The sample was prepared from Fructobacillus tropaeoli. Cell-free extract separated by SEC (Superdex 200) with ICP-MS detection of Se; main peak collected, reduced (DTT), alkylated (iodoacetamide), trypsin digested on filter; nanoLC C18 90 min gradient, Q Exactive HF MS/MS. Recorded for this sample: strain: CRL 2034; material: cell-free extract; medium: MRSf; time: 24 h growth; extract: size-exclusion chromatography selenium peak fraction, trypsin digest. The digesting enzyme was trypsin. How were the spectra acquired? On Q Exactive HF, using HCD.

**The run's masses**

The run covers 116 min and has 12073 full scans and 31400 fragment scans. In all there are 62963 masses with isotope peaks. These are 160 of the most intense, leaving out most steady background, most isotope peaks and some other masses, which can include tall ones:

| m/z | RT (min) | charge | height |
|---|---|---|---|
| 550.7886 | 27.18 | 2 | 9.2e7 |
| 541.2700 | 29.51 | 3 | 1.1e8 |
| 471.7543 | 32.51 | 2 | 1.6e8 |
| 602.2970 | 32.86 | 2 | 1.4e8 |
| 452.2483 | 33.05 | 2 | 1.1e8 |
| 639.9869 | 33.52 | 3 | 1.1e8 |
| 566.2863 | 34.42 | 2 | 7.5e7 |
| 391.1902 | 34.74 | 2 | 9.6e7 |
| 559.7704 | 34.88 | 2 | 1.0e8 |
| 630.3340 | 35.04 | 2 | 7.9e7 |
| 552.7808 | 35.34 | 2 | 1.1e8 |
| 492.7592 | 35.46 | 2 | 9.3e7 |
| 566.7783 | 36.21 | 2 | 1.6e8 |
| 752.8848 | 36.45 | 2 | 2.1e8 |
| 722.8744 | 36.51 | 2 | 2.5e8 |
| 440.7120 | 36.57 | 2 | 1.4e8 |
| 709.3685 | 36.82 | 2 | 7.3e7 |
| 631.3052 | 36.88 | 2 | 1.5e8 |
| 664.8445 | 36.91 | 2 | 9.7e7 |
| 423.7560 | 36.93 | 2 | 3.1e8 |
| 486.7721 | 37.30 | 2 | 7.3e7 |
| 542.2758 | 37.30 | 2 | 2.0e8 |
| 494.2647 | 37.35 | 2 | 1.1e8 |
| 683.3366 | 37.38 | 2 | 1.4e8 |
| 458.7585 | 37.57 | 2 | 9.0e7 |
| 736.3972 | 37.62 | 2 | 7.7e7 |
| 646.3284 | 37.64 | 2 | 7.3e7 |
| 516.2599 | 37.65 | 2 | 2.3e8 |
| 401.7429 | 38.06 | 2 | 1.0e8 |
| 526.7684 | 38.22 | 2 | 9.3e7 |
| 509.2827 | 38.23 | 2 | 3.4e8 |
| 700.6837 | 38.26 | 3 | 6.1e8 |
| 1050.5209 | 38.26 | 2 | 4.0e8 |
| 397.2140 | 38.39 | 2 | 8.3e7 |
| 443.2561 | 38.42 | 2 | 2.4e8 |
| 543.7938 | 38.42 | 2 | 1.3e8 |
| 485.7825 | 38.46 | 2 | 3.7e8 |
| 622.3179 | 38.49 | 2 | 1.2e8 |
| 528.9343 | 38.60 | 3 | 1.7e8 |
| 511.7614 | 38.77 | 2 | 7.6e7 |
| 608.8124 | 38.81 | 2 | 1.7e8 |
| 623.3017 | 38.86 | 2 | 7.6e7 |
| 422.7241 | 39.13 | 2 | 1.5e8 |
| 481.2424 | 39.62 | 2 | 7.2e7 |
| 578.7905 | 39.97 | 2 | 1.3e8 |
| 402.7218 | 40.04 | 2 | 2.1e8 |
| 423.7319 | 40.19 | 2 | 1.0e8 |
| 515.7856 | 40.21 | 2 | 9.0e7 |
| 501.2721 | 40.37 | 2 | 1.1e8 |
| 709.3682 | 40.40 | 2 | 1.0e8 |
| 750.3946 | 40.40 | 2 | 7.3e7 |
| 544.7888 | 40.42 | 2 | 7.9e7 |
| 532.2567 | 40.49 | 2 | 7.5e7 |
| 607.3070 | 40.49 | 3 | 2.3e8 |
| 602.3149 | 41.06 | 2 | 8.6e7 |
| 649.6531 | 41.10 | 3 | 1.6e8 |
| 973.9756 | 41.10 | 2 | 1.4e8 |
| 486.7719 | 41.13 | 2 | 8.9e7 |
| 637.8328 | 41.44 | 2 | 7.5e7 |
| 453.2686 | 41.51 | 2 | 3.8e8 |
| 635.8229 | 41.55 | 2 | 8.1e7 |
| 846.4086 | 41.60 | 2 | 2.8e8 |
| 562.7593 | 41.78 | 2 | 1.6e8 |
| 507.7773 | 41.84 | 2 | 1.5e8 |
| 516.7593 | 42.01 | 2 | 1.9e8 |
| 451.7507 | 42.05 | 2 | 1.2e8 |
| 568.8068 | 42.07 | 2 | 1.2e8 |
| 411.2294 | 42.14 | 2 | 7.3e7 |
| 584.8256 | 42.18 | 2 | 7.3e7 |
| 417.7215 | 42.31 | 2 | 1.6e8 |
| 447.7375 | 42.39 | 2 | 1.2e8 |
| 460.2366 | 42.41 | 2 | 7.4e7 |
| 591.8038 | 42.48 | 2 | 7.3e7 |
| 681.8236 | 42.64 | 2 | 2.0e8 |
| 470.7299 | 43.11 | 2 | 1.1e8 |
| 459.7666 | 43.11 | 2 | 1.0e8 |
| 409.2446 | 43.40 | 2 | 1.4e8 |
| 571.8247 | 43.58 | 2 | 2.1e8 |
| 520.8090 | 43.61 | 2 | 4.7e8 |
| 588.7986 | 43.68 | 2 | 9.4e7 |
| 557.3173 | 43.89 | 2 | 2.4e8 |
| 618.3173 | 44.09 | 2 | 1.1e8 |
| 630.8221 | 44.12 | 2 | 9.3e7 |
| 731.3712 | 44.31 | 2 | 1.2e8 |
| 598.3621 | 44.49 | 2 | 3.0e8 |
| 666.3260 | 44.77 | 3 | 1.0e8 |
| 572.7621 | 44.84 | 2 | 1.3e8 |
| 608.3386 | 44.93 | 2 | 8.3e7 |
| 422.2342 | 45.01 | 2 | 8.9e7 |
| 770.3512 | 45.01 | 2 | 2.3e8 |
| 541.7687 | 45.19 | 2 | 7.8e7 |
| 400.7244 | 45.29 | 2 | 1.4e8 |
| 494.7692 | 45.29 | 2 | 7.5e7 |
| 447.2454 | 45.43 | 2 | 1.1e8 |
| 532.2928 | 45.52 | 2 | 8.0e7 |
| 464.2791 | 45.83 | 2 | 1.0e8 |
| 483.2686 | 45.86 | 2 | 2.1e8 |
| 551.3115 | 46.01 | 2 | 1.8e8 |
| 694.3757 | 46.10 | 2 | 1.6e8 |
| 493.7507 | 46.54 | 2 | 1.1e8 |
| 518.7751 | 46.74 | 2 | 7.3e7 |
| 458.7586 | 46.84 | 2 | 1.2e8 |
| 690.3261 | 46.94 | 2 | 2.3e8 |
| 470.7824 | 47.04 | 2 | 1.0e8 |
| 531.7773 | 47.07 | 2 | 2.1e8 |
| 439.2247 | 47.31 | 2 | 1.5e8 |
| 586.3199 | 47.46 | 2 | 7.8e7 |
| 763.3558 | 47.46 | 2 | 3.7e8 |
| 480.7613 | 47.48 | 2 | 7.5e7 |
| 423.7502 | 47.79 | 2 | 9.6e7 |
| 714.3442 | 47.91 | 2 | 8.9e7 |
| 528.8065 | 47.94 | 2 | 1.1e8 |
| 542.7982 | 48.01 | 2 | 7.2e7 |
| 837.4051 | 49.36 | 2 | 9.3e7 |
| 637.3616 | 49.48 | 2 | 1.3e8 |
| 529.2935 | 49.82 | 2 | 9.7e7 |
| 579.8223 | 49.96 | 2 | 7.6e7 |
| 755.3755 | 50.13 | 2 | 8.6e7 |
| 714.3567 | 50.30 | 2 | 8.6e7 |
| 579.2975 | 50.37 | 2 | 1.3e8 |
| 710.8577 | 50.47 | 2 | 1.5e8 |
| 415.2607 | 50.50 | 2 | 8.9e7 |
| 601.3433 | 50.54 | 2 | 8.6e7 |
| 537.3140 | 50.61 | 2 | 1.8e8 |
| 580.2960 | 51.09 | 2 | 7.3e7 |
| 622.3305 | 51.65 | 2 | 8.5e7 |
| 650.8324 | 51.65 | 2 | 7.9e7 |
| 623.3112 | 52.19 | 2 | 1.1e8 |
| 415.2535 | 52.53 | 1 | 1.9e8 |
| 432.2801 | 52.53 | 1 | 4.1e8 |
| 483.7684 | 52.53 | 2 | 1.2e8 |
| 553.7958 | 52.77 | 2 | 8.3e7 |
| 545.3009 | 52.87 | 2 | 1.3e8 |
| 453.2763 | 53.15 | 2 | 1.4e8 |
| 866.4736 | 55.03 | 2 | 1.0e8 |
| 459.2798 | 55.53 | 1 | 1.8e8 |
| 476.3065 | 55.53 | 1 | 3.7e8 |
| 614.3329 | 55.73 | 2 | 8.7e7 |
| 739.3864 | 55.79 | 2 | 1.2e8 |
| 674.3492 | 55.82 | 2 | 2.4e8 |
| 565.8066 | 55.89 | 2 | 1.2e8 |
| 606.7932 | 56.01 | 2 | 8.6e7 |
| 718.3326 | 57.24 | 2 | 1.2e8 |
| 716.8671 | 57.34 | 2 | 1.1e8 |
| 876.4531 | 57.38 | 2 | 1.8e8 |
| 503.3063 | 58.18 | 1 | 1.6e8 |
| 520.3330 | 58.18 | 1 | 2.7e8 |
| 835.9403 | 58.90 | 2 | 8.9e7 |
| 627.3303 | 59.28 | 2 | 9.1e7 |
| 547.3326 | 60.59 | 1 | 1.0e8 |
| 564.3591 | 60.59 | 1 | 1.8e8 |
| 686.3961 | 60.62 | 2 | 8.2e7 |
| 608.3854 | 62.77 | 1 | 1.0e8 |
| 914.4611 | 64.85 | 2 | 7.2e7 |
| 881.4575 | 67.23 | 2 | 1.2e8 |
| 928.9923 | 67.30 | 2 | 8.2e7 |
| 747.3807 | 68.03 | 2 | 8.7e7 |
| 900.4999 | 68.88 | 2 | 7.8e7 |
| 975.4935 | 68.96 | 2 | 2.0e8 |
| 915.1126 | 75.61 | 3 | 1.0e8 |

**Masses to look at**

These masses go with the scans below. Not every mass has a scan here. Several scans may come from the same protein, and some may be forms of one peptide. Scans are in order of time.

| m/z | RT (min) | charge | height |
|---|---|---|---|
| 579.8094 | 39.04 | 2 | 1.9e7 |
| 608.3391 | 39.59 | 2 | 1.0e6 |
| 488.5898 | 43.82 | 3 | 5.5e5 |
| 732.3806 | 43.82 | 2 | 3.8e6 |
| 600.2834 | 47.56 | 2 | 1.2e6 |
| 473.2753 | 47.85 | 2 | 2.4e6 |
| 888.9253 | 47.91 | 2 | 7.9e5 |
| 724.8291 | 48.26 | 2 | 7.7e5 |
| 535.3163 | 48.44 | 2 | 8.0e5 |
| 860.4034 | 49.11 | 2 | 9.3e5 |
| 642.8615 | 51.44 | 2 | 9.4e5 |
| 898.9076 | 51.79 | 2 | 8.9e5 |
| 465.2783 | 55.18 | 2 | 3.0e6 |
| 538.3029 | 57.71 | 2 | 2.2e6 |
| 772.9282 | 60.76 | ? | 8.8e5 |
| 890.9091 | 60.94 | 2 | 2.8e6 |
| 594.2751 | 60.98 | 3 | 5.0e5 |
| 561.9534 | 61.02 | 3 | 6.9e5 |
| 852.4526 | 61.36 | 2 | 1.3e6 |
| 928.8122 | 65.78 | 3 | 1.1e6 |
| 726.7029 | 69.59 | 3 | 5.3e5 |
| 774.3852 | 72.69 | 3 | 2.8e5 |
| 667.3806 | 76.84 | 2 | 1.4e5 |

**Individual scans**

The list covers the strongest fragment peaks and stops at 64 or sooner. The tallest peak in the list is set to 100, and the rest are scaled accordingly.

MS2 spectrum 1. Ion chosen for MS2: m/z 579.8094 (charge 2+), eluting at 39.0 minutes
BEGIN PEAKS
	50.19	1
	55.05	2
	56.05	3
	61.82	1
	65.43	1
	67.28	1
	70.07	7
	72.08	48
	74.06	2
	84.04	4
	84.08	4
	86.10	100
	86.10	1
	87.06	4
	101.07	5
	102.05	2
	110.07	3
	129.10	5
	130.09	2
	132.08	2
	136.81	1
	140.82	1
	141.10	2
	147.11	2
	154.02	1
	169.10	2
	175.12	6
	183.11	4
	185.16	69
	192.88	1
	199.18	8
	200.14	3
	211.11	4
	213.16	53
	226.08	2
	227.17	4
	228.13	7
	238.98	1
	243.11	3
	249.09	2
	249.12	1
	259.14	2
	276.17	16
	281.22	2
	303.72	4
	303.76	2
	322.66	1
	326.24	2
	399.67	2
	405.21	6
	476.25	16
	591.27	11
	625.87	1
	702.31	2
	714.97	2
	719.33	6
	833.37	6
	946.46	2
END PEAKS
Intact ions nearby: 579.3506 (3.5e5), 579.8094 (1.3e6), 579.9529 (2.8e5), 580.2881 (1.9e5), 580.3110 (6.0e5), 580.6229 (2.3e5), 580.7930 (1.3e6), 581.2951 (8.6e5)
Proposed peptide: VLLNQDAETR
Reliability: 99%
Also possible: none in contention
From: Nitroreductase (NfnB) (R53137_KAKDMLNK_00748, A0ABM9MTT8)
What each peak is: imm(V) (72.08); imm(T) (74.06); imm(E-H2O) (84.04); imm(L/I) (86.10); imm(N) (87.06); imm(Q) (101.07); imm(E) (102.05); y1 (175.12); a2 (185.16); int(LL-CO) (199.18); int(LN-CO) (200.14); b2 (213.16); int(LL) (227.17); int(LN) (228.13); int(NQ) (243.11); y2-NH3 (259.14); y2 (276.17); b3 (326.24); y3 (405.21); y4 (476.25); y5 (591.27); y6-NH3 (702.31); y6 (719.33); y7 (833.37); y8 (946.46)

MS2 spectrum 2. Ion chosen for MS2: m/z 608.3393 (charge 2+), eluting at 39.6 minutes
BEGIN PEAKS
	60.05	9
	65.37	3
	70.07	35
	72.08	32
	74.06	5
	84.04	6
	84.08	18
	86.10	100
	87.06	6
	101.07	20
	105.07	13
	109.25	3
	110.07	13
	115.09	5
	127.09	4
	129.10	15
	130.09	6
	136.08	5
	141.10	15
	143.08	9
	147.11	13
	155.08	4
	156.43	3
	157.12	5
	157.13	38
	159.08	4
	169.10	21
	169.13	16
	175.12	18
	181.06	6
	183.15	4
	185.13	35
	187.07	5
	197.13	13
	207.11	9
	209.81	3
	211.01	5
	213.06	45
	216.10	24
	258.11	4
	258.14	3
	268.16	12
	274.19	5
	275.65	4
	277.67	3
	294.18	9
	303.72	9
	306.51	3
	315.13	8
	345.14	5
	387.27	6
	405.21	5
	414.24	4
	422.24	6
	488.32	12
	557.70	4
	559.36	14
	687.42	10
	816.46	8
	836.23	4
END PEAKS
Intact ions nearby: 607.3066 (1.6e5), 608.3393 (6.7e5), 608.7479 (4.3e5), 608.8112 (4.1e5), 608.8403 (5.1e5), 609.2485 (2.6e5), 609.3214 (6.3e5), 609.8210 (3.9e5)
Proposed peptide: LASQEQATLVR
Reliability: 99%
Also possible: none in contention
From: Chromosome partition protein Smc (smc, A0A3F3H9D6)
What each peak is: imm(S) (60.05); imm(V) (72.08); imm(T) (74.06); imm(E-H2O) (84.04); imm(L/I) (86.10); imm(Q) (101.07); a2 (157.13); y1 (175.12); b2 (185.13); y2 (274.19); int(SQE) (345.14); y3 (387.27); int(QATL) (414.24); y4 (488.32); y5 (559.36); y6 (687.42); y7 (816.46)

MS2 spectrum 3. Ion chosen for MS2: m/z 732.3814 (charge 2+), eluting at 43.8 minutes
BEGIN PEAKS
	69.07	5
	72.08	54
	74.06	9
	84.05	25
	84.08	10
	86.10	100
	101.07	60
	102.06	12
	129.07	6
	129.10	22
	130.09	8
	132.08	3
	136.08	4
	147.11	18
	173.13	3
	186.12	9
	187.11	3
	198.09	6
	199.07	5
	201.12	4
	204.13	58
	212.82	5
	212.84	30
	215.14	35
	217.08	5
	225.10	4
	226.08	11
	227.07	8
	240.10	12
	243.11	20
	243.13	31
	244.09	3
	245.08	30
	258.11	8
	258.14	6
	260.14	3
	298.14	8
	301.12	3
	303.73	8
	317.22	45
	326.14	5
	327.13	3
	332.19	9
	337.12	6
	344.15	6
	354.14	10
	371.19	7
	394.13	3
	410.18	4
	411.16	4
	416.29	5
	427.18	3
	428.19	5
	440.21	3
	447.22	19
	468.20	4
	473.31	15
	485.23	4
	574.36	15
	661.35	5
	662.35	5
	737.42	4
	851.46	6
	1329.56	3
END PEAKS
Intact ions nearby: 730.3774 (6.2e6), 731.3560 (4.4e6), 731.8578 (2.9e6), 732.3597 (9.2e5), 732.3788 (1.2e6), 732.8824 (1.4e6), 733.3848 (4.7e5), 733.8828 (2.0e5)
Proposed peptide: IEQNQGGYTGVLGK
Reliability: 99%
Also possible: none in contention
From: DUF2969 domain-containing protein (FTRO_0040180, A0A3F3HFP5)
What each peak is: imm(V) (72.08); imm(T) (74.06); imm(E-H2O) (84.05); imm(K-NH3) (84.08); imm(L/I) (86.10); imm(Q) (101.07); imm(E) (102.06); y1-H2O (129.10); y1-NH3 (130.09); imm(Y) (136.08); y1 (147.11); y2-H2O (186.12); y2-NH3 (187.11); y2 (204.13); a2 (215.14); int(EQ-H2O) (240.10); int(QN) (243.11); b2 (243.13); int(EQ) (258.11); int(TGV) (258.14); y3 (317.22); b3 (371.19); y4 (416.29); int(QNQG) (428.19); y5 (473.31); b4 (485.23); y6 (574.36); y7 (737.42); y9 (851.46)

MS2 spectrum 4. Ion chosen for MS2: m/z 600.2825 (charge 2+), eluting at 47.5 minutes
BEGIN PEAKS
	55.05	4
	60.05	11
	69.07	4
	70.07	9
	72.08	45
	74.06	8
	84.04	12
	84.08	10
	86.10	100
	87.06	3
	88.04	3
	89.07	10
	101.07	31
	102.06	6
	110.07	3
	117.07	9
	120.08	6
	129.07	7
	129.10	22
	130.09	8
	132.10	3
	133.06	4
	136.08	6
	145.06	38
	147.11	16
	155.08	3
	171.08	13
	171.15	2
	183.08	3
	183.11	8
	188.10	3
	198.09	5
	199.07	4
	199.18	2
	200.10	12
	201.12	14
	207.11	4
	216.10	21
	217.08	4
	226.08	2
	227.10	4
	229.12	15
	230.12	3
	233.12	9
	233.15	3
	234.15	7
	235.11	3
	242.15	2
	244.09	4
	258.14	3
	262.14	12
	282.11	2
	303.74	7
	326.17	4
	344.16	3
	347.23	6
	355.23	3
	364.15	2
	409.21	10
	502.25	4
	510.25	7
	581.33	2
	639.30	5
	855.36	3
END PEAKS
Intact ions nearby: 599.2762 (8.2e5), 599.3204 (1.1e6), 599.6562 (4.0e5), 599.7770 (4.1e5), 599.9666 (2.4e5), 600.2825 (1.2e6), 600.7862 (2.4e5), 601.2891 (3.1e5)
Proposed peptide: IDSGDMAYLSK
Reliability: 98%
Also possible: none in contention
From: Nicotinate phosphoribosyltransferase (R53137_KAKDMLNK_01316, A0ABM9MZL6)
What each peak is: imm(S) (60.05); imm(K-NH3) (84.08); imm(L/I) (86.10); imm(D) (88.04); y1-H2O (129.10); y1-NH3 (130.09); imm(Y) (136.08); y1 (147.11); a2 (201.12); b2 (229.12); y2 (234.15); y3 (347.23); y5 (581.33)

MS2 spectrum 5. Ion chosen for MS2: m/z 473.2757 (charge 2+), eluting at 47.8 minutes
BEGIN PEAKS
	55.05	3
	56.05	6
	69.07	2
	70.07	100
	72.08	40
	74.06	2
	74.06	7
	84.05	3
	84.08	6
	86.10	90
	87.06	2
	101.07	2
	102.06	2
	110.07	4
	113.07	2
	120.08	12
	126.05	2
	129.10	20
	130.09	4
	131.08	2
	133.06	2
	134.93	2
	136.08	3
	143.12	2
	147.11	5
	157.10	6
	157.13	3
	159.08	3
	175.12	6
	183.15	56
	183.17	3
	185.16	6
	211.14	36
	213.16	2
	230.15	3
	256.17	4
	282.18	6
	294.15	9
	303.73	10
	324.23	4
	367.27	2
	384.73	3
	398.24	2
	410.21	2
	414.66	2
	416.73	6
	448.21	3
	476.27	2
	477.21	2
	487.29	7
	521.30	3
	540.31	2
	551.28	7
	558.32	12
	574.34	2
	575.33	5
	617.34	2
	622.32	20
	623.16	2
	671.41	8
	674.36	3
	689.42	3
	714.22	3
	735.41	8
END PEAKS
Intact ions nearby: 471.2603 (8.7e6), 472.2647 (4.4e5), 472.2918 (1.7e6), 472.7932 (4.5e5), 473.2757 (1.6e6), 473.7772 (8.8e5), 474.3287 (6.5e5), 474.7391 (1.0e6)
Proposed peptide: LPLAGSLM(ox)K
Reliability: 99%
Also possible: none in contention
From: Nitroreductase (NfnB) (R53137_KAKDMLNK_00748, A0ABM9MTT8)
What each peak is: imm(P) (70.07); imm(K-NH3) (84.08); imm(L/I) (86.10); y1-H2O (129.10); y1-NH3 (130.09); y1 (147.11); a2 (183.15); b2 (211.14); y2-CH4SO (230.15); int(PLA) (282.18); y2 (294.15); b3 (324.23); y8-CH4SO^2 (384.73); y8^2 (416.73); y5-CH4SO (487.29); b6-H2O (521.30); y5 (551.28); y6-CH4SO (558.32); y6 (622.32); y7-CH4SO (671.41); y7 (735.41)

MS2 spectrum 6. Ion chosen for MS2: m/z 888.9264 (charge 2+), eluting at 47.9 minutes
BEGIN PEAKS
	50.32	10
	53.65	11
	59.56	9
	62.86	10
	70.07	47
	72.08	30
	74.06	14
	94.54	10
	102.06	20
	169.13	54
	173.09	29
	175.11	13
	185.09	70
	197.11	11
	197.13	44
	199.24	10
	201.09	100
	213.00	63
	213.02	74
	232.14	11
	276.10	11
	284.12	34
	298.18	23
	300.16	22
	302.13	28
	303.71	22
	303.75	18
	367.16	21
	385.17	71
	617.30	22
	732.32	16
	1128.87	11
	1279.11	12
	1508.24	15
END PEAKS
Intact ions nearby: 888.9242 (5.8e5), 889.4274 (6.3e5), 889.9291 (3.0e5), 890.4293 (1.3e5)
Proposed peptide: AETTPVTMTIDQEQGR
Reliability: 90%
Also possible: none in contention
From: Pseudouridine synthase (R53137_KAKDMLNK_00151, A0ABM9MME5)
What each peak is: imm(P) (70.07); imm(V) (72.08); imm(T) (74.06); imm(E) (102.06); int(PV-CO) (169.13); a2 (173.09); int(PV) (197.13); b2 (201.09); y2 (232.14); b3-H2O (284.12); int(TPV) (298.18); int(TTP) (300.16); b3 (302.13); b4-H2O (385.17); y5 (617.30); y6 (732.32)

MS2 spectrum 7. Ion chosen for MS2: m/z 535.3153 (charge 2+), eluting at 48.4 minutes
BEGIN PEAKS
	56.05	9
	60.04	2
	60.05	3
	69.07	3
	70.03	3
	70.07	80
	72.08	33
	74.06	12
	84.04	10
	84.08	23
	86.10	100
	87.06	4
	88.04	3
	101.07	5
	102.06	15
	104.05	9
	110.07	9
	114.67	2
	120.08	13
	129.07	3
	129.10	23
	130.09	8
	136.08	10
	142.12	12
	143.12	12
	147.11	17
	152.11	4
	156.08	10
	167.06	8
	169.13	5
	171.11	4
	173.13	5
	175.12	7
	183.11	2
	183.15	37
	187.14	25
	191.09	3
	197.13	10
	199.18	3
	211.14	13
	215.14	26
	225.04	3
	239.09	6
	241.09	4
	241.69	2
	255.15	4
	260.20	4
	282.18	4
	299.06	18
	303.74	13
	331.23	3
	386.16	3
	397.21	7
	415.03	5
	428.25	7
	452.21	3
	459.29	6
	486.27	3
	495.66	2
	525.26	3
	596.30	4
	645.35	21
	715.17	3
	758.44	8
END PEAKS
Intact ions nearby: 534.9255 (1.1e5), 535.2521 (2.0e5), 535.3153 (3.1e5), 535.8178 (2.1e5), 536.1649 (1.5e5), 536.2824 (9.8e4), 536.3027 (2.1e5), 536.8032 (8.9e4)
Proposed peptide: LTPLADQALK
Reliability: 99%
Also possible: none in contention
From: Chromosome partition protein Smc (smc, A0A3F3H9D6)
What each peak is: imm(P) (70.07); imm(T) (74.06); imm(Q-NH3) (84.04); imm(K-NH3) (84.08); imm(L/I) (86.10); imm(D) (88.04); imm(Q) (101.07); y1-H2O (129.10); y1-NH3 (130.09); y1 (147.11); int(PL-CO) (183.15); a2 (187.14); b2-H2O (197.13); int(PL) (211.14); b2 (215.14); y2 (260.20); int(PLA) (282.18); y3 (331.23); int(ADQA) (386.16); int(PLAD) (397.21); y8^2 (428.25); y4 (459.29); int(PLADQ) (525.26); int(PLADQA) (596.30); y6 (645.35); y7 (758.44)

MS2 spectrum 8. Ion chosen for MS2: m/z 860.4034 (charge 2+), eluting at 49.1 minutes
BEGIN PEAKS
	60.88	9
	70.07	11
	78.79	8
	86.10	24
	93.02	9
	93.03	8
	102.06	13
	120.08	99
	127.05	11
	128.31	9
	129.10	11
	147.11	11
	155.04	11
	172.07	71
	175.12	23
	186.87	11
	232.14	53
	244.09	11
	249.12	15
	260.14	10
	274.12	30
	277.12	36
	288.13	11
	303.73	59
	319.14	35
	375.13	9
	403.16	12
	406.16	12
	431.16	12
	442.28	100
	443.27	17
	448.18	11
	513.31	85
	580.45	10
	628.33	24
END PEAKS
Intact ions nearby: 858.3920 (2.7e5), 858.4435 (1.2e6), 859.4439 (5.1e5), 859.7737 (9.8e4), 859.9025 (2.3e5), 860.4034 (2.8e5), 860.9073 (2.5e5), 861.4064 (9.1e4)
Proposed peptide: GNFEENEGTIDAPIGR selected as M+1
Reliability: 99%
Also possible: none in contention
From: Pseudouridine synthase (R53137_KAKDMLNK_00151, A0ABM9MME5)
What each peak is: imm(P) (70.07); imm(L/I) (86.10); imm(E) (102.06); imm(F) (120.08); b2-NH3 (155.04); b2 (172.07); y1 (175.12); y2 (232.14); int(EN) (244.09); int(FE-CO) (249.12); int(FE) (277.12); b3 (319.14); int(FEE) (406.16); b4-NH3 (431.16); y4 (442.28); b4 (448.18); y5 (513.31)

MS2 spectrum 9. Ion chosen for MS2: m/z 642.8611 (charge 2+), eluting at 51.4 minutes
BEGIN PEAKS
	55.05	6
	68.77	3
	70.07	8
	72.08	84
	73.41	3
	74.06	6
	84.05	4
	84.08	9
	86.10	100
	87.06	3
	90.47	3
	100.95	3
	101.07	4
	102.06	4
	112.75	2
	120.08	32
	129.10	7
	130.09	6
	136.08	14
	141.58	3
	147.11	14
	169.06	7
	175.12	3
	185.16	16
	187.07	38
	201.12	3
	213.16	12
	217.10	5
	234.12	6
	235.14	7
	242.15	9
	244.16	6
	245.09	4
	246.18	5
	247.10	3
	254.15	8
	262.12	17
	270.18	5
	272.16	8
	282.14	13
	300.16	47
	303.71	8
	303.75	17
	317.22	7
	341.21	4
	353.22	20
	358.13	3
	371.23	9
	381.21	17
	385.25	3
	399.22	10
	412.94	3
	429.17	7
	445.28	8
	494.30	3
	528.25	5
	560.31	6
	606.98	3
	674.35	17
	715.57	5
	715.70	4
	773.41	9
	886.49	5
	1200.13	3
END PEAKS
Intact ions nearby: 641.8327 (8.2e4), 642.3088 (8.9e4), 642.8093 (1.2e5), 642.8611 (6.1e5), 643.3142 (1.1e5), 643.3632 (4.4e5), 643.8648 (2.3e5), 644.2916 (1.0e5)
Proposed peptide: EGLVLVNDQAVK
Reliability: 99%
Also possible: none in contention
From: Pseudouridine synthase (R53137_KAKDMLNK_00151, A0ABM9MME5)
What each peak is: imm(V) (72.08); imm(E-H2O) (84.05); imm(K-NH3) (84.08); imm(L/I) (86.10); imm(N) (87.06); imm(Q) (101.07); a1 (102.06); y1-H2O (129.10); y1-NH3 (130.09); y1 (147.11); b2-H2O (169.06); int(LV-CO) (185.16); b2 (187.07); int(LV) (213.16); y2 (246.18); int(GLV) (270.18); a3 (272.16); b3-H2O (282.14); b3 (300.16); y3 (317.22); int(NDQ) (358.13); a4 (371.23); b4-H2O (381.21); b4 (399.22); int(NDQA) (429.17); y4 (445.28); b5-H2O (494.30); y5 (560.31); y6 (674.35); y7 (773.41); y8 (886.49)

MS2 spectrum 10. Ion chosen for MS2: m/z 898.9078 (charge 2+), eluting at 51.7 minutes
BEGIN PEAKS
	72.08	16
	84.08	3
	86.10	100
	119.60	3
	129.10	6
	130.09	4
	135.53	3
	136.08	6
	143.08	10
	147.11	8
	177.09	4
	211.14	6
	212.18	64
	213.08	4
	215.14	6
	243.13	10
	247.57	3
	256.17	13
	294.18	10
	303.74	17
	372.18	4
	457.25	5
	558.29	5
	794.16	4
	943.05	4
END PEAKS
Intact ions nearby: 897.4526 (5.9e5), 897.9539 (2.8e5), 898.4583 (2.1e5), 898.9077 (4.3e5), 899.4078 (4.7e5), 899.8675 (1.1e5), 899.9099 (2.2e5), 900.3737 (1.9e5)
Proposed peptide: AAIEEYDQTM(ox)ATYFK
Reliability: 90%
Also possible: none in contention
From: Nitroreductase (NfnB) (R53137_KAKDMLNK_00748, A0ABM9MTT8)
What each peak is: imm(K-NH3) (84.08); imm(L/I) (86.10); y1-H2O (129.10); y1-NH3 (130.09); imm(Y) (136.08); b2 (143.08); y1 (147.11); int(IE-CO) (215.14); int(IE) (243.13); b3 (256.17); y2 (294.18); int(IEE) (372.18); y3 (457.25); y4 (558.29)

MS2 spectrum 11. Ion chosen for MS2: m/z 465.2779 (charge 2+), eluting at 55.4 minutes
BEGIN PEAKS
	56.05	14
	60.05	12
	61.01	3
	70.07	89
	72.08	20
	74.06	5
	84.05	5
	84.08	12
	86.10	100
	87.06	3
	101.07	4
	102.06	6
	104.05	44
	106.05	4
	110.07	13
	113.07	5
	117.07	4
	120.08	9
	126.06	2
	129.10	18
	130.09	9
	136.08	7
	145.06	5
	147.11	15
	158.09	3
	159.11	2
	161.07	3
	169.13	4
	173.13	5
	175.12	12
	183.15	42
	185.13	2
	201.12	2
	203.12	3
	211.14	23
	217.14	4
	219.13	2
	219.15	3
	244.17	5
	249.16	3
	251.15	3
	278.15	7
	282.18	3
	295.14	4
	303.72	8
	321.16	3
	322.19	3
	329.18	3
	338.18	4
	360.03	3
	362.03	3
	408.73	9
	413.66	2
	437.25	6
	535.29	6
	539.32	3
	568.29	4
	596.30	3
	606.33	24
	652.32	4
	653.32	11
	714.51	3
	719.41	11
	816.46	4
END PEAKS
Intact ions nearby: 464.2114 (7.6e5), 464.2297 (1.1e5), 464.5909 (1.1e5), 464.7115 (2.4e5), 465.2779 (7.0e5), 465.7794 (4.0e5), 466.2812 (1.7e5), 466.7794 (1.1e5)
Relative to scan 5, the neutral mass is about 16.00 Da lighter. The peaks in common include that scan's b2 and y1. Shifted by that mass, divided by the ion's charge: that scan's y2 to 278.15, y5 to 535.29, y6 to 606.33, y7 to 719.41, y8^2 to 408.73.
Proposed peptide: LPLAGSLMK
Reliability: 99%
Also possible: none in contention
From: Nitroreductase (NfnB) (R53137_KAKDMLNK_00748, A0ABM9MTT8)
What each peak is: imm(S) (60.05); imm(P) (70.07); imm(K-NH3) (84.08); imm(L/I) (86.10); imm(M) (104.05); int(GS-CO) (117.07); y1-H2O (129.10); y1-NH3 (130.09); int(GS) (145.06); y1 (147.11); int(SL-CO) (173.13); a2 (183.15); int(LA) (185.13); int(SL) (201.12); b2 (211.14); y2 (278.15); int(PLA) (282.18); int(LAGS) (329.18); y8^2 (408.73); y5 (535.29); b6 (539.32); y6 (606.33); y7 (719.41); y8 (816.46)

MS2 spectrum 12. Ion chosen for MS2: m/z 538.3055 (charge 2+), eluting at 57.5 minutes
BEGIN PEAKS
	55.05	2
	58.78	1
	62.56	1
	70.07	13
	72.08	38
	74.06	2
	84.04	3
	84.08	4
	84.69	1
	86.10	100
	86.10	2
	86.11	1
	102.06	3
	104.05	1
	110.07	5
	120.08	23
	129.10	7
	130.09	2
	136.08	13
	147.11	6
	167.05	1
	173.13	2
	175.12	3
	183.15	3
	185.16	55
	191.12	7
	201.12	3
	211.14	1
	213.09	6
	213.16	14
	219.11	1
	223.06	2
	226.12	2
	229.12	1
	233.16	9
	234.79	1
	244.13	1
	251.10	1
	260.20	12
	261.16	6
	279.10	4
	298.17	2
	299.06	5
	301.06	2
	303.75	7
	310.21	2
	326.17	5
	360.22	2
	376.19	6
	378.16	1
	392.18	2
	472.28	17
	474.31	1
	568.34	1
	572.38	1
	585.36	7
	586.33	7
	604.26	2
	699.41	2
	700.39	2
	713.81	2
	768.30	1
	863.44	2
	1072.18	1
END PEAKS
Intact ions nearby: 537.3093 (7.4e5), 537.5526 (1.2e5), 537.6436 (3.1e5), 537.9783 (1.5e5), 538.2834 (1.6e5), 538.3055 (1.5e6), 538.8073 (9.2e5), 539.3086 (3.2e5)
Proposed peptide: LVYDLPDIK
Reliability: 99%
Also possible: none in contention
From: Nicotinate phosphoribosyltransferase (R53137_KAKDMLNK_01316, A0ABM9MZL6)
What each peak is: imm(P) (70.07); imm(V) (72.08); imm(K-NH3) (84.08); imm(L/I) (86.10); y1-H2O (129.10); y1-NH3 (130.09); imm(Y) (136.08); y1 (147.11); int(LP-CO) (183.15); a2 (185.16); int(DL-CO) (201.12); int(LP) (211.14); int(PD) (213.09); b2 (213.16); int(DL) (229.12); int(YD-CO) (251.10); y2 (260.20); int(YD) (279.10); int(DLP) (326.17); int(VYD) (378.16); y4 (472.28); y5-NH3 (568.34); y5 (585.36); y6 (700.39); y7 (863.44)

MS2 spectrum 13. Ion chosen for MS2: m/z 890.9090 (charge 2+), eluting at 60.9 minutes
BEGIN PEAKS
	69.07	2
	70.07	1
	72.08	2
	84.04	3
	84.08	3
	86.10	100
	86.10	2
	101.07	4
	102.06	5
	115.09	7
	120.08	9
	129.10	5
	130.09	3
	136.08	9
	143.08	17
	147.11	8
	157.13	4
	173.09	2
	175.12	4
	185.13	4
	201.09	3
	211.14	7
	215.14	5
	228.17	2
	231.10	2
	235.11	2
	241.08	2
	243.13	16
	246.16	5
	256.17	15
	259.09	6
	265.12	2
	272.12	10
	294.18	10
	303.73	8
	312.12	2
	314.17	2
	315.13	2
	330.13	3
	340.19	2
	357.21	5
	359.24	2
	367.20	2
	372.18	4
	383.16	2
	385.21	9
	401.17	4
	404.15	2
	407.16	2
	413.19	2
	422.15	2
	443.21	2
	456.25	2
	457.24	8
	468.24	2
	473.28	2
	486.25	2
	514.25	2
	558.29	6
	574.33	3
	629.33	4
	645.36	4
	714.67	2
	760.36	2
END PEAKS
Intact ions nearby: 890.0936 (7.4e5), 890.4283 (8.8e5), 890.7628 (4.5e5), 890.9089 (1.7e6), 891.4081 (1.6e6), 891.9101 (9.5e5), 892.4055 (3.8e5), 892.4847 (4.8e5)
Relative to scan 10, the neutral mass is about 16.00 Da lighter. The peaks in common include that scan's b2, b3, y1, y2, y3 and y4.
Proposed peptide: AAIEEYDQTMATYFK
Reliability: 99%
Also possible: none in contention
From: Nitroreductase (NfnB) (R53137_KAKDMLNK_00748, A0ABM9MTT8)
What each peak is: imm(E-H2O) (84.04); imm(K-NH3) (84.08); imm(L/I) (86.10); imm(Q) (101.07); imm(E) (102.06); a2 (115.09); imm(F) (120.08); y1-H2O (129.10); y1-NH3 (130.09); imm(Y) (136.08); b2 (143.08); y1 (147.11); int(AI-CO) (157.13); int(AT) (173.09); int(AI) (185.13); int(IE-CO) (215.14); a3 (228.17); int(EE-CO) (231.10); int(EE-H2O) (241.08); int(IE) (243.13); b3 (256.17); int(EE) (259.09); int(TY) (265.12); y2 (294.18); int(AIE) (314.17); a4 (357.21); b4-H2O (367.20); int(IEE) (372.18); b4 (385.21); int(EEY-H2O) (404.15); int(YDQ) (407.16); int(EEY) (422.15); int(AIEE) (443.21); y3 (457.24); a5 (486.25); b5 (514.25); y4 (558.29); y5 (629.33); y6 (760.36)
Probably mixed in: AAELATFNEASSGAANDFQQATNLAR, 3+, precursor 890.09. Ions: y1 (175.12); y2 (246.16); b3 (272.12); y3 (359.24); b5 (456.25); y4 (473.28); y5 (574.33); y6 (645.36)

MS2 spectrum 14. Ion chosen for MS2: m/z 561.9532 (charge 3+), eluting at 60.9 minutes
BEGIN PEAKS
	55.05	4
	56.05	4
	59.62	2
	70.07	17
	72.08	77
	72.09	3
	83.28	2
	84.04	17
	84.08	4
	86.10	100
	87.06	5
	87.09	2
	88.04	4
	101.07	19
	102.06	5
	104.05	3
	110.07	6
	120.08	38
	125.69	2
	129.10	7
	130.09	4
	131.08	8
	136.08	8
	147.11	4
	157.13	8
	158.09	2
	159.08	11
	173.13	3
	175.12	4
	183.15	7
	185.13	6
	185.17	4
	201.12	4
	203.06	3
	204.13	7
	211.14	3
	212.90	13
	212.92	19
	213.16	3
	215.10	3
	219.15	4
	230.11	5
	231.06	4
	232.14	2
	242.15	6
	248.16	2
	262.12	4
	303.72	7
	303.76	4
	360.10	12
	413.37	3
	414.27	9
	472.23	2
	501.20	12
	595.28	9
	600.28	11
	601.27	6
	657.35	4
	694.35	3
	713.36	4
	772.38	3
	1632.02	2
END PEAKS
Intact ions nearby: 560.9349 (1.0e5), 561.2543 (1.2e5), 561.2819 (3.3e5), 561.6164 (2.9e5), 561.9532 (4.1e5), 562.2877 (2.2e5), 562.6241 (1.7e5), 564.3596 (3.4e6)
Proposed peptide: DDEIQVLVDDQPIGK
Reliability: 99%
Also possible: none in contention
From: DUF2969 domain-containing protein (FTRO_0040180, A0A3F3HFP5)
What each peak is: imm(P) (70.07); imm(V) (72.08); imm(E-H2O) (84.04); imm(K-NH3) (84.08); imm(L/I) (86.10); a1 (88.04); imm(Q) (101.07); imm(E) (102.06); y1-H2O (129.10); y1-NH3 (130.09); y1 (147.11); int(PI-CO) (183.15); int(VL-CO) (185.17); a2 (203.06); y2 (204.13); int(PI) (211.14); int(VL) (213.16); int(VD) (215.10); b2 (231.06); int(IQ) (242.15); b3 (360.10); y4 (414.27); y6 (657.35); y7 (772.38)

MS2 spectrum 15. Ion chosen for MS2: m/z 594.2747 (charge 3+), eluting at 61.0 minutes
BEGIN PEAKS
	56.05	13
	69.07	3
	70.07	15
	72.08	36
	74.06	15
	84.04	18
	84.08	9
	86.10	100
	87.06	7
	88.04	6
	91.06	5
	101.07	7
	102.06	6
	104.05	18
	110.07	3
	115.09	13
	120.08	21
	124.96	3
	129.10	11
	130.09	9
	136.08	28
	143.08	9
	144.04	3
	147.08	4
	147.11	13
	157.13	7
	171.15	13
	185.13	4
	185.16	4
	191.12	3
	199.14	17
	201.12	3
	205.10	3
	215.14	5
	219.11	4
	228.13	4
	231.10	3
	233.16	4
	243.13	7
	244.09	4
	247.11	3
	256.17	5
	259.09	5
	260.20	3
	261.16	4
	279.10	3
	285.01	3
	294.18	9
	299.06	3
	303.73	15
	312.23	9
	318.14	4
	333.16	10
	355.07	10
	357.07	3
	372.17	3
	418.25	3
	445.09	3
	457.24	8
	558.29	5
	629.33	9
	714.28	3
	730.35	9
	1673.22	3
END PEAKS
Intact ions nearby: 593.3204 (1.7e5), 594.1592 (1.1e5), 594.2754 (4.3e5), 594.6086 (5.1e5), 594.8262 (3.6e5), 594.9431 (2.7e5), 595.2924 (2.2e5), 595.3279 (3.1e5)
The same neutral mass as scan 13, in a different charge state and at about the same time. The peaks in common include that scan's b2, b3, y1, y2, y3, y4 and y5.
Proposed peptide: AAIEEYDQTMATYFK
Reliability: 99%
Also possible: none in contention
From: Nitroreductase (NfnB) (R53137_KAKDMLNK_00748, A0ABM9MTT8)
What each peak is: y1^2 (74.06); imm(E-H2O) (84.04); imm(K-NH3) (84.08); imm(L/I) (86.10); imm(D) (88.04); imm(Q) (101.07); imm(E) (102.06); imm(M) (104.05); a2 (115.09); imm(F) (120.08); y1-H2O (129.10); y1-NH3 (130.09); imm(Y) (136.08); b2 (143.08); y1 (147.11); int(AI-CO) (157.13); int(AI) (185.13); int(IE-CO) (215.14); int(EE-CO) (231.10); int(IE) (243.13); int(DQ) (244.09); b3 (256.17); int(EE) (259.09); int(YD) (279.10); y2 (294.18); y6-NH3^2 (372.17); y3 (457.24); y4 (558.29); y5 (629.33)

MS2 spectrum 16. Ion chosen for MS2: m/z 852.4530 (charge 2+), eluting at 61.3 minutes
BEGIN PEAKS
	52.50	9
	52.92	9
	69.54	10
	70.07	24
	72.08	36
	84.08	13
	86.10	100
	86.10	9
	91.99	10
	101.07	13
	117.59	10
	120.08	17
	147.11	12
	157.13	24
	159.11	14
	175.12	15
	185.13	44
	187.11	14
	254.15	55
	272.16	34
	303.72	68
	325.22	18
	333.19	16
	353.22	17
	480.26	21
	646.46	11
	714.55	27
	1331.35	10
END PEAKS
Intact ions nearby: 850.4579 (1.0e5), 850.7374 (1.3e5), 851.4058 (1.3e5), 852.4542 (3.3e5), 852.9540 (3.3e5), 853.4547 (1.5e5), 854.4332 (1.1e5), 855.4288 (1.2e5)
Proposed peptide: IASVTDGQPLLEFGTR
Reliability: 90%
Also possible: none in contention
From: Nicotinate phosphoribosyltransferase (R53137_KAKDMLNK_01316, A0ABM9MZL6)
What each peak is: imm(P) (70.07); imm(V) (72.08); imm(L/I) (86.10); imm(Q) (101.07); imm(F) (120.08); a2 (157.13); int(SV-CO) (159.11); y1 (175.12); b2 (185.13); int(SV) (187.11); b3-H2O (254.15); b3 (272.16); y3 (333.19); b4-H2O (353.22); y4 (480.26)

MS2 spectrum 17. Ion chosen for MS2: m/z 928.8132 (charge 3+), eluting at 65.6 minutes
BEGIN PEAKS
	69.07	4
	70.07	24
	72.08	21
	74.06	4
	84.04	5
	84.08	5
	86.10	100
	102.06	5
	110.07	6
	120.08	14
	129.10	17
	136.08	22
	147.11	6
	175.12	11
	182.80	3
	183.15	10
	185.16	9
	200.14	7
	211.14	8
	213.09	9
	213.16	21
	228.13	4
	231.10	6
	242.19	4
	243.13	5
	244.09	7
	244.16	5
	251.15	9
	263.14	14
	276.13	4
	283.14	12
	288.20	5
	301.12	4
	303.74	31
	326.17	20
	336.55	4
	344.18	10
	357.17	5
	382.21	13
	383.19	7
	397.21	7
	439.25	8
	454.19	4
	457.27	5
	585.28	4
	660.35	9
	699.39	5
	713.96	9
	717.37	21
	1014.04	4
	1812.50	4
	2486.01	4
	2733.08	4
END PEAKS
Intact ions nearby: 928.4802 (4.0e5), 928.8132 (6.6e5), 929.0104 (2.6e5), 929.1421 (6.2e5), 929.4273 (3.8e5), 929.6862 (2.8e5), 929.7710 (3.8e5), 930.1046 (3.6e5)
Proposed peptide: unidentified

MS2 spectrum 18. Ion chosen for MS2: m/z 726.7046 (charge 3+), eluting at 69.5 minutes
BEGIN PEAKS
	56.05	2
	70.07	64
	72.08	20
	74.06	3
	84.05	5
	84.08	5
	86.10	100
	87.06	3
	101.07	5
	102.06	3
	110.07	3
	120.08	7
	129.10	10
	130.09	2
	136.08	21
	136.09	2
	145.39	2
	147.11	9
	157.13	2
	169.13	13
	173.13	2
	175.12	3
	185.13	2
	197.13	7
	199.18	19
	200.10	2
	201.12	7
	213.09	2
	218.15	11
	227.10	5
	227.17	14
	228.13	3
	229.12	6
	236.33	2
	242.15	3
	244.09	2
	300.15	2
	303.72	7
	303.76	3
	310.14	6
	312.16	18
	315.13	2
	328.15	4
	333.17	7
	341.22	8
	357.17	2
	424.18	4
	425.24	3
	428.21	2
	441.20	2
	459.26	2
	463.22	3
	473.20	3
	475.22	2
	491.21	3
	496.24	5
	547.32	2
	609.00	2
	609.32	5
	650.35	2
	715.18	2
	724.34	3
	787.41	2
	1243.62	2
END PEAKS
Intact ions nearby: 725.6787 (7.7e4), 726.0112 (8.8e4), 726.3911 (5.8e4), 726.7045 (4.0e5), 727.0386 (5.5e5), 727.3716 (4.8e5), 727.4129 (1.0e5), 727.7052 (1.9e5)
Proposed peptide: ILNPETYPVDLAQDLYDAK
Reliability: 90%
Also possible: none in contention
From: Nicotinate phosphoribosyltransferase (R53137_KAKDMLNK_01316, A0ABM9MZL6)
What each peak is: imm(P) (70.07); imm(V) (72.08); y1^2 (74.06); imm(E-H2O) (84.05); imm(K-NH3) (84.08); imm(L/I) (86.10); imm(N) (87.06); imm(Q) (101.07); imm(E) (102.06); y1-H2O (129.10); y1-NH3 (130.09); imm(Y) (136.08); y1 (147.11); int(LA-CO) (157.13); int(PV-CO) (169.13); int(LA) (185.13); int(PV) (197.13); a2 (199.18); int(AQ) (200.10); y2-NH3 (201.12); y2 (218.15); int(PE) (227.10); b2 (227.17); int(LN) (228.13); int(DL) (229.12); int(QD) (244.09); int(DLA) (300.15); int(PET-H2O) (310.14); int(PVD) (312.16); int(AQD) (315.13); int(PET) (328.15); y3 (333.17); b3 (341.22); int(QDL) (357.17); int(PVDL) (425.24); int(DLAQ) (428.21); int(LYDA) (463.22); int(YPVD) (475.22); int(PETY) (491.21); y4 (496.24); y5 (609.32); b6-H2O (650.35); y6 (724.34)

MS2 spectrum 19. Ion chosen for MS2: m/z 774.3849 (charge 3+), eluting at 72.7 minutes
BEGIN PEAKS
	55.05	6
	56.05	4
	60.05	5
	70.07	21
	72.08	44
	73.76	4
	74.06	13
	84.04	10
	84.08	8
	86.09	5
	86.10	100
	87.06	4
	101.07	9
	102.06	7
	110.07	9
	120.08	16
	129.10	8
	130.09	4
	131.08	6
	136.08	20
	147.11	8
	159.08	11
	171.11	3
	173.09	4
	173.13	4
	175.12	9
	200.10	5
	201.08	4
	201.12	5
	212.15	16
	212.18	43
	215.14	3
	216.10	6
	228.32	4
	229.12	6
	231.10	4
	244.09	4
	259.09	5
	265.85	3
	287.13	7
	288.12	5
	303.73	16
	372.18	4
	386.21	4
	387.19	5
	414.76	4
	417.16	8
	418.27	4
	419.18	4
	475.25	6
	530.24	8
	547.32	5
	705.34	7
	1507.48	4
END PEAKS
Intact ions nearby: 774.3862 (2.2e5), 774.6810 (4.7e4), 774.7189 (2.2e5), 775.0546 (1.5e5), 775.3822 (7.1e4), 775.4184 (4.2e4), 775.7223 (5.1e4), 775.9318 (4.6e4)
Proposed peptide: SAEELSQAVTDLSTALTEAQEK
Reliability: 90%
Also possible: none in contention
From: Chromosome partition protein Smc (smc, A0A3F3H9D6) (or a close relative)
What each peak is: a1 (60.05); imm(V) (72.08); y1^2 (74.06); imm(E-H2O) (84.04); imm(K-NH3) (84.08); imm(L/I) (86.10); imm(Q) (101.07); imm(E) (102.06); y1-H2O (129.10); y1-NH3 (130.09); a2 (131.08); y1 (147.11); b2 (159.08); int(AV) (171.11); int(TA) (173.09); int(LS-CO) (173.13); int(QA) (200.10); int(LS) (201.12); int(LT) (215.14); int(SQ) (216.10); int(DL) (229.12); int(TE) (231.10); int(EE) (259.09); int(SQA) (287.13); b3 (288.12); int(EEL) (372.18); y3-H2O (386.21); y3-NH3 (387.19); b4 (417.16); y4 (475.25); b5 (530.24); y6 (705.34)

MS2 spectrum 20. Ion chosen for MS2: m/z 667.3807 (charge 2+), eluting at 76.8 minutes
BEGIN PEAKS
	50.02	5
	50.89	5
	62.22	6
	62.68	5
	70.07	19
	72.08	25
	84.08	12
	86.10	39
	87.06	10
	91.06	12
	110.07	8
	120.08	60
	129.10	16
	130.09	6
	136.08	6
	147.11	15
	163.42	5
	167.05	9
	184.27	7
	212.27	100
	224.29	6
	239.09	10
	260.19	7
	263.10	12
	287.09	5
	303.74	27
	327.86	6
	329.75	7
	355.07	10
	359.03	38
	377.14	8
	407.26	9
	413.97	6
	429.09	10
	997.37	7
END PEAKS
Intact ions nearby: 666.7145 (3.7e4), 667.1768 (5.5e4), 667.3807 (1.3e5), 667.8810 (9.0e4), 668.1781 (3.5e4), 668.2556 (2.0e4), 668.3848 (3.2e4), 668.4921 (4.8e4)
Proposed peptide: FDNNPLLLFLK
Reliability: 99%
Also possible: none in contention
From: Uncharacterized membrane protein YfhO (YfhO) (R53137_KAKDMLNK_01331, A0ABM9MZM6)
What each peak is: imm(P) (70.07); imm(K-NH3) (84.08); imm(L/I) (86.10); imm(N) (87.06); imm(F) (120.08); y1-H2O (129.10); y1-NH3 (130.09); y1 (147.11); y2 (260.19); b2 (263.10); b3 (377.14); y3 (407.26)

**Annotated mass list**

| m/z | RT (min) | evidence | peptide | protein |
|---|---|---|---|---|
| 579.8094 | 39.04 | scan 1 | VLLNQDAETR | Nitroreductase (NfnB) (A0ABM9MTT8) |
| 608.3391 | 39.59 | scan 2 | LASQEQATLVR | smc |
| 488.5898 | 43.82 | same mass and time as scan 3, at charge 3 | IEQNQGGYTGVLGK | DUF2969 domain-containing protein (A0A3F3HFP5) |
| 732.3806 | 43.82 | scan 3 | IEQNQGGYTGVLGK | DUF2969 domain-containing protein (A0A3F3HFP5) |
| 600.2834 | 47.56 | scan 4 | IDSGDMAYLSK | Nicotinate phosphoribosyltransferase (A0ABM9MZL6) |
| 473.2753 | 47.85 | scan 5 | LPLAGSLM(ox)K | Nitroreductase (NfnB) (A0ABM9MTT8) |
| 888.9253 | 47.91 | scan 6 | AETTPVTMTIDQEQGR | Pseudouridine synthase (A0ABM9MME5) |
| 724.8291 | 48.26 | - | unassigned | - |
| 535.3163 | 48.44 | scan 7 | LTPLADQALK | smc |
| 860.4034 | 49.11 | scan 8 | GNFEENEGTIDAPIGR selected as M+1 | Pseudouridine synthase (A0ABM9MME5) |
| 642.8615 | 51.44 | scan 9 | EGLVLVNDQAVK | Pseudouridine synthase (A0ABM9MME5) |
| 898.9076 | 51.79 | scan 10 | AAIEEYDQTM(ox)ATYFK | Nitroreductase (NfnB) (A0ABM9MTT8) |
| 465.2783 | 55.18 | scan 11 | LPLAGSLMK | Nitroreductase (NfnB) (A0ABM9MTT8) |
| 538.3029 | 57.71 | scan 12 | LVYDLPDIK | Nicotinate phosphoribosyltransferase (A0ABM9MZL6) |
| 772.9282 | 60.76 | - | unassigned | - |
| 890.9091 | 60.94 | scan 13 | AAIEEYDQTMATYFK | Nitroreductase (NfnB) (A0ABM9MTT8) |
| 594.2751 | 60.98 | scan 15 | AAIEEYDQTMATYFK | Nitroreductase (NfnB) (A0ABM9MTT8) |
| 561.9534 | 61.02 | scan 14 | DDEIQVLVDDQPIGK | DUF2969 domain-containing protein (A0A3F3HFP5) |
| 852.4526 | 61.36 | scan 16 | IASVTDGQPLLEFGTR | Nicotinate phosphoribosyltransferase (A0ABM9MZL6) |
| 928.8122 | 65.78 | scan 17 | unassigned | - |
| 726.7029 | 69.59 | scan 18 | ILNPETYPVDLAQDLYDAK | Nicotinate phosphoribosyltransferase (A0ABM9MZL6) |
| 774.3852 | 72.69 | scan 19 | SAEELSQAVTDLSTALTEAQEK | smc (or a close relative) |
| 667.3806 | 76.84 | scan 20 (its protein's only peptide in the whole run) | FDNNPLLLFLK | Uncharacterized membrane protein YfhO (YfhO) (A0ABM9MZM6) (rests on one peptide) |

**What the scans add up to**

- Scans 1, 5, 10, 11, 13 and 15: 3 peptides of Nitroreductase (NfnB) (R53137_KAKDMLNK_00748, A0ABM9MTT8). These scans cover residues 87-96, 178-186 and 196-210 of its 247 residues.
- Scans 2, 7 and 19: 3 peptides of Chromosome partition protein Smc (smc, A0A3F3H9D6). These scans cover residues 202-211, 306-316 and 866-887 of its 1185 residues. 1 of the peptides could also come from a close relative.
- Scans 3 and 14: 2 peptides of DUF2969 domain-containing protein (FTRO_0040180, A0A3F3HFP5). These scans cover residues 16-44 of its 69 residues.
- Scans 4, 12, 16 and 18: 4 peptides of Nicotinate phosphoribosyltransferase (R53137_KAKDMLNK_01316, A0ABM9MZL6). These scans cover residues 145-160, 260-270, 418-426 and 446-464 of its 480 residues.
- Scans 6, 8 and 9: 3 peptides of Pseudouridine synthase (R53137_KAKDMLNK_00151, A0ABM9MME5). These scans cover residues 2-17, 40-51 and 176-191 of its 308 residues.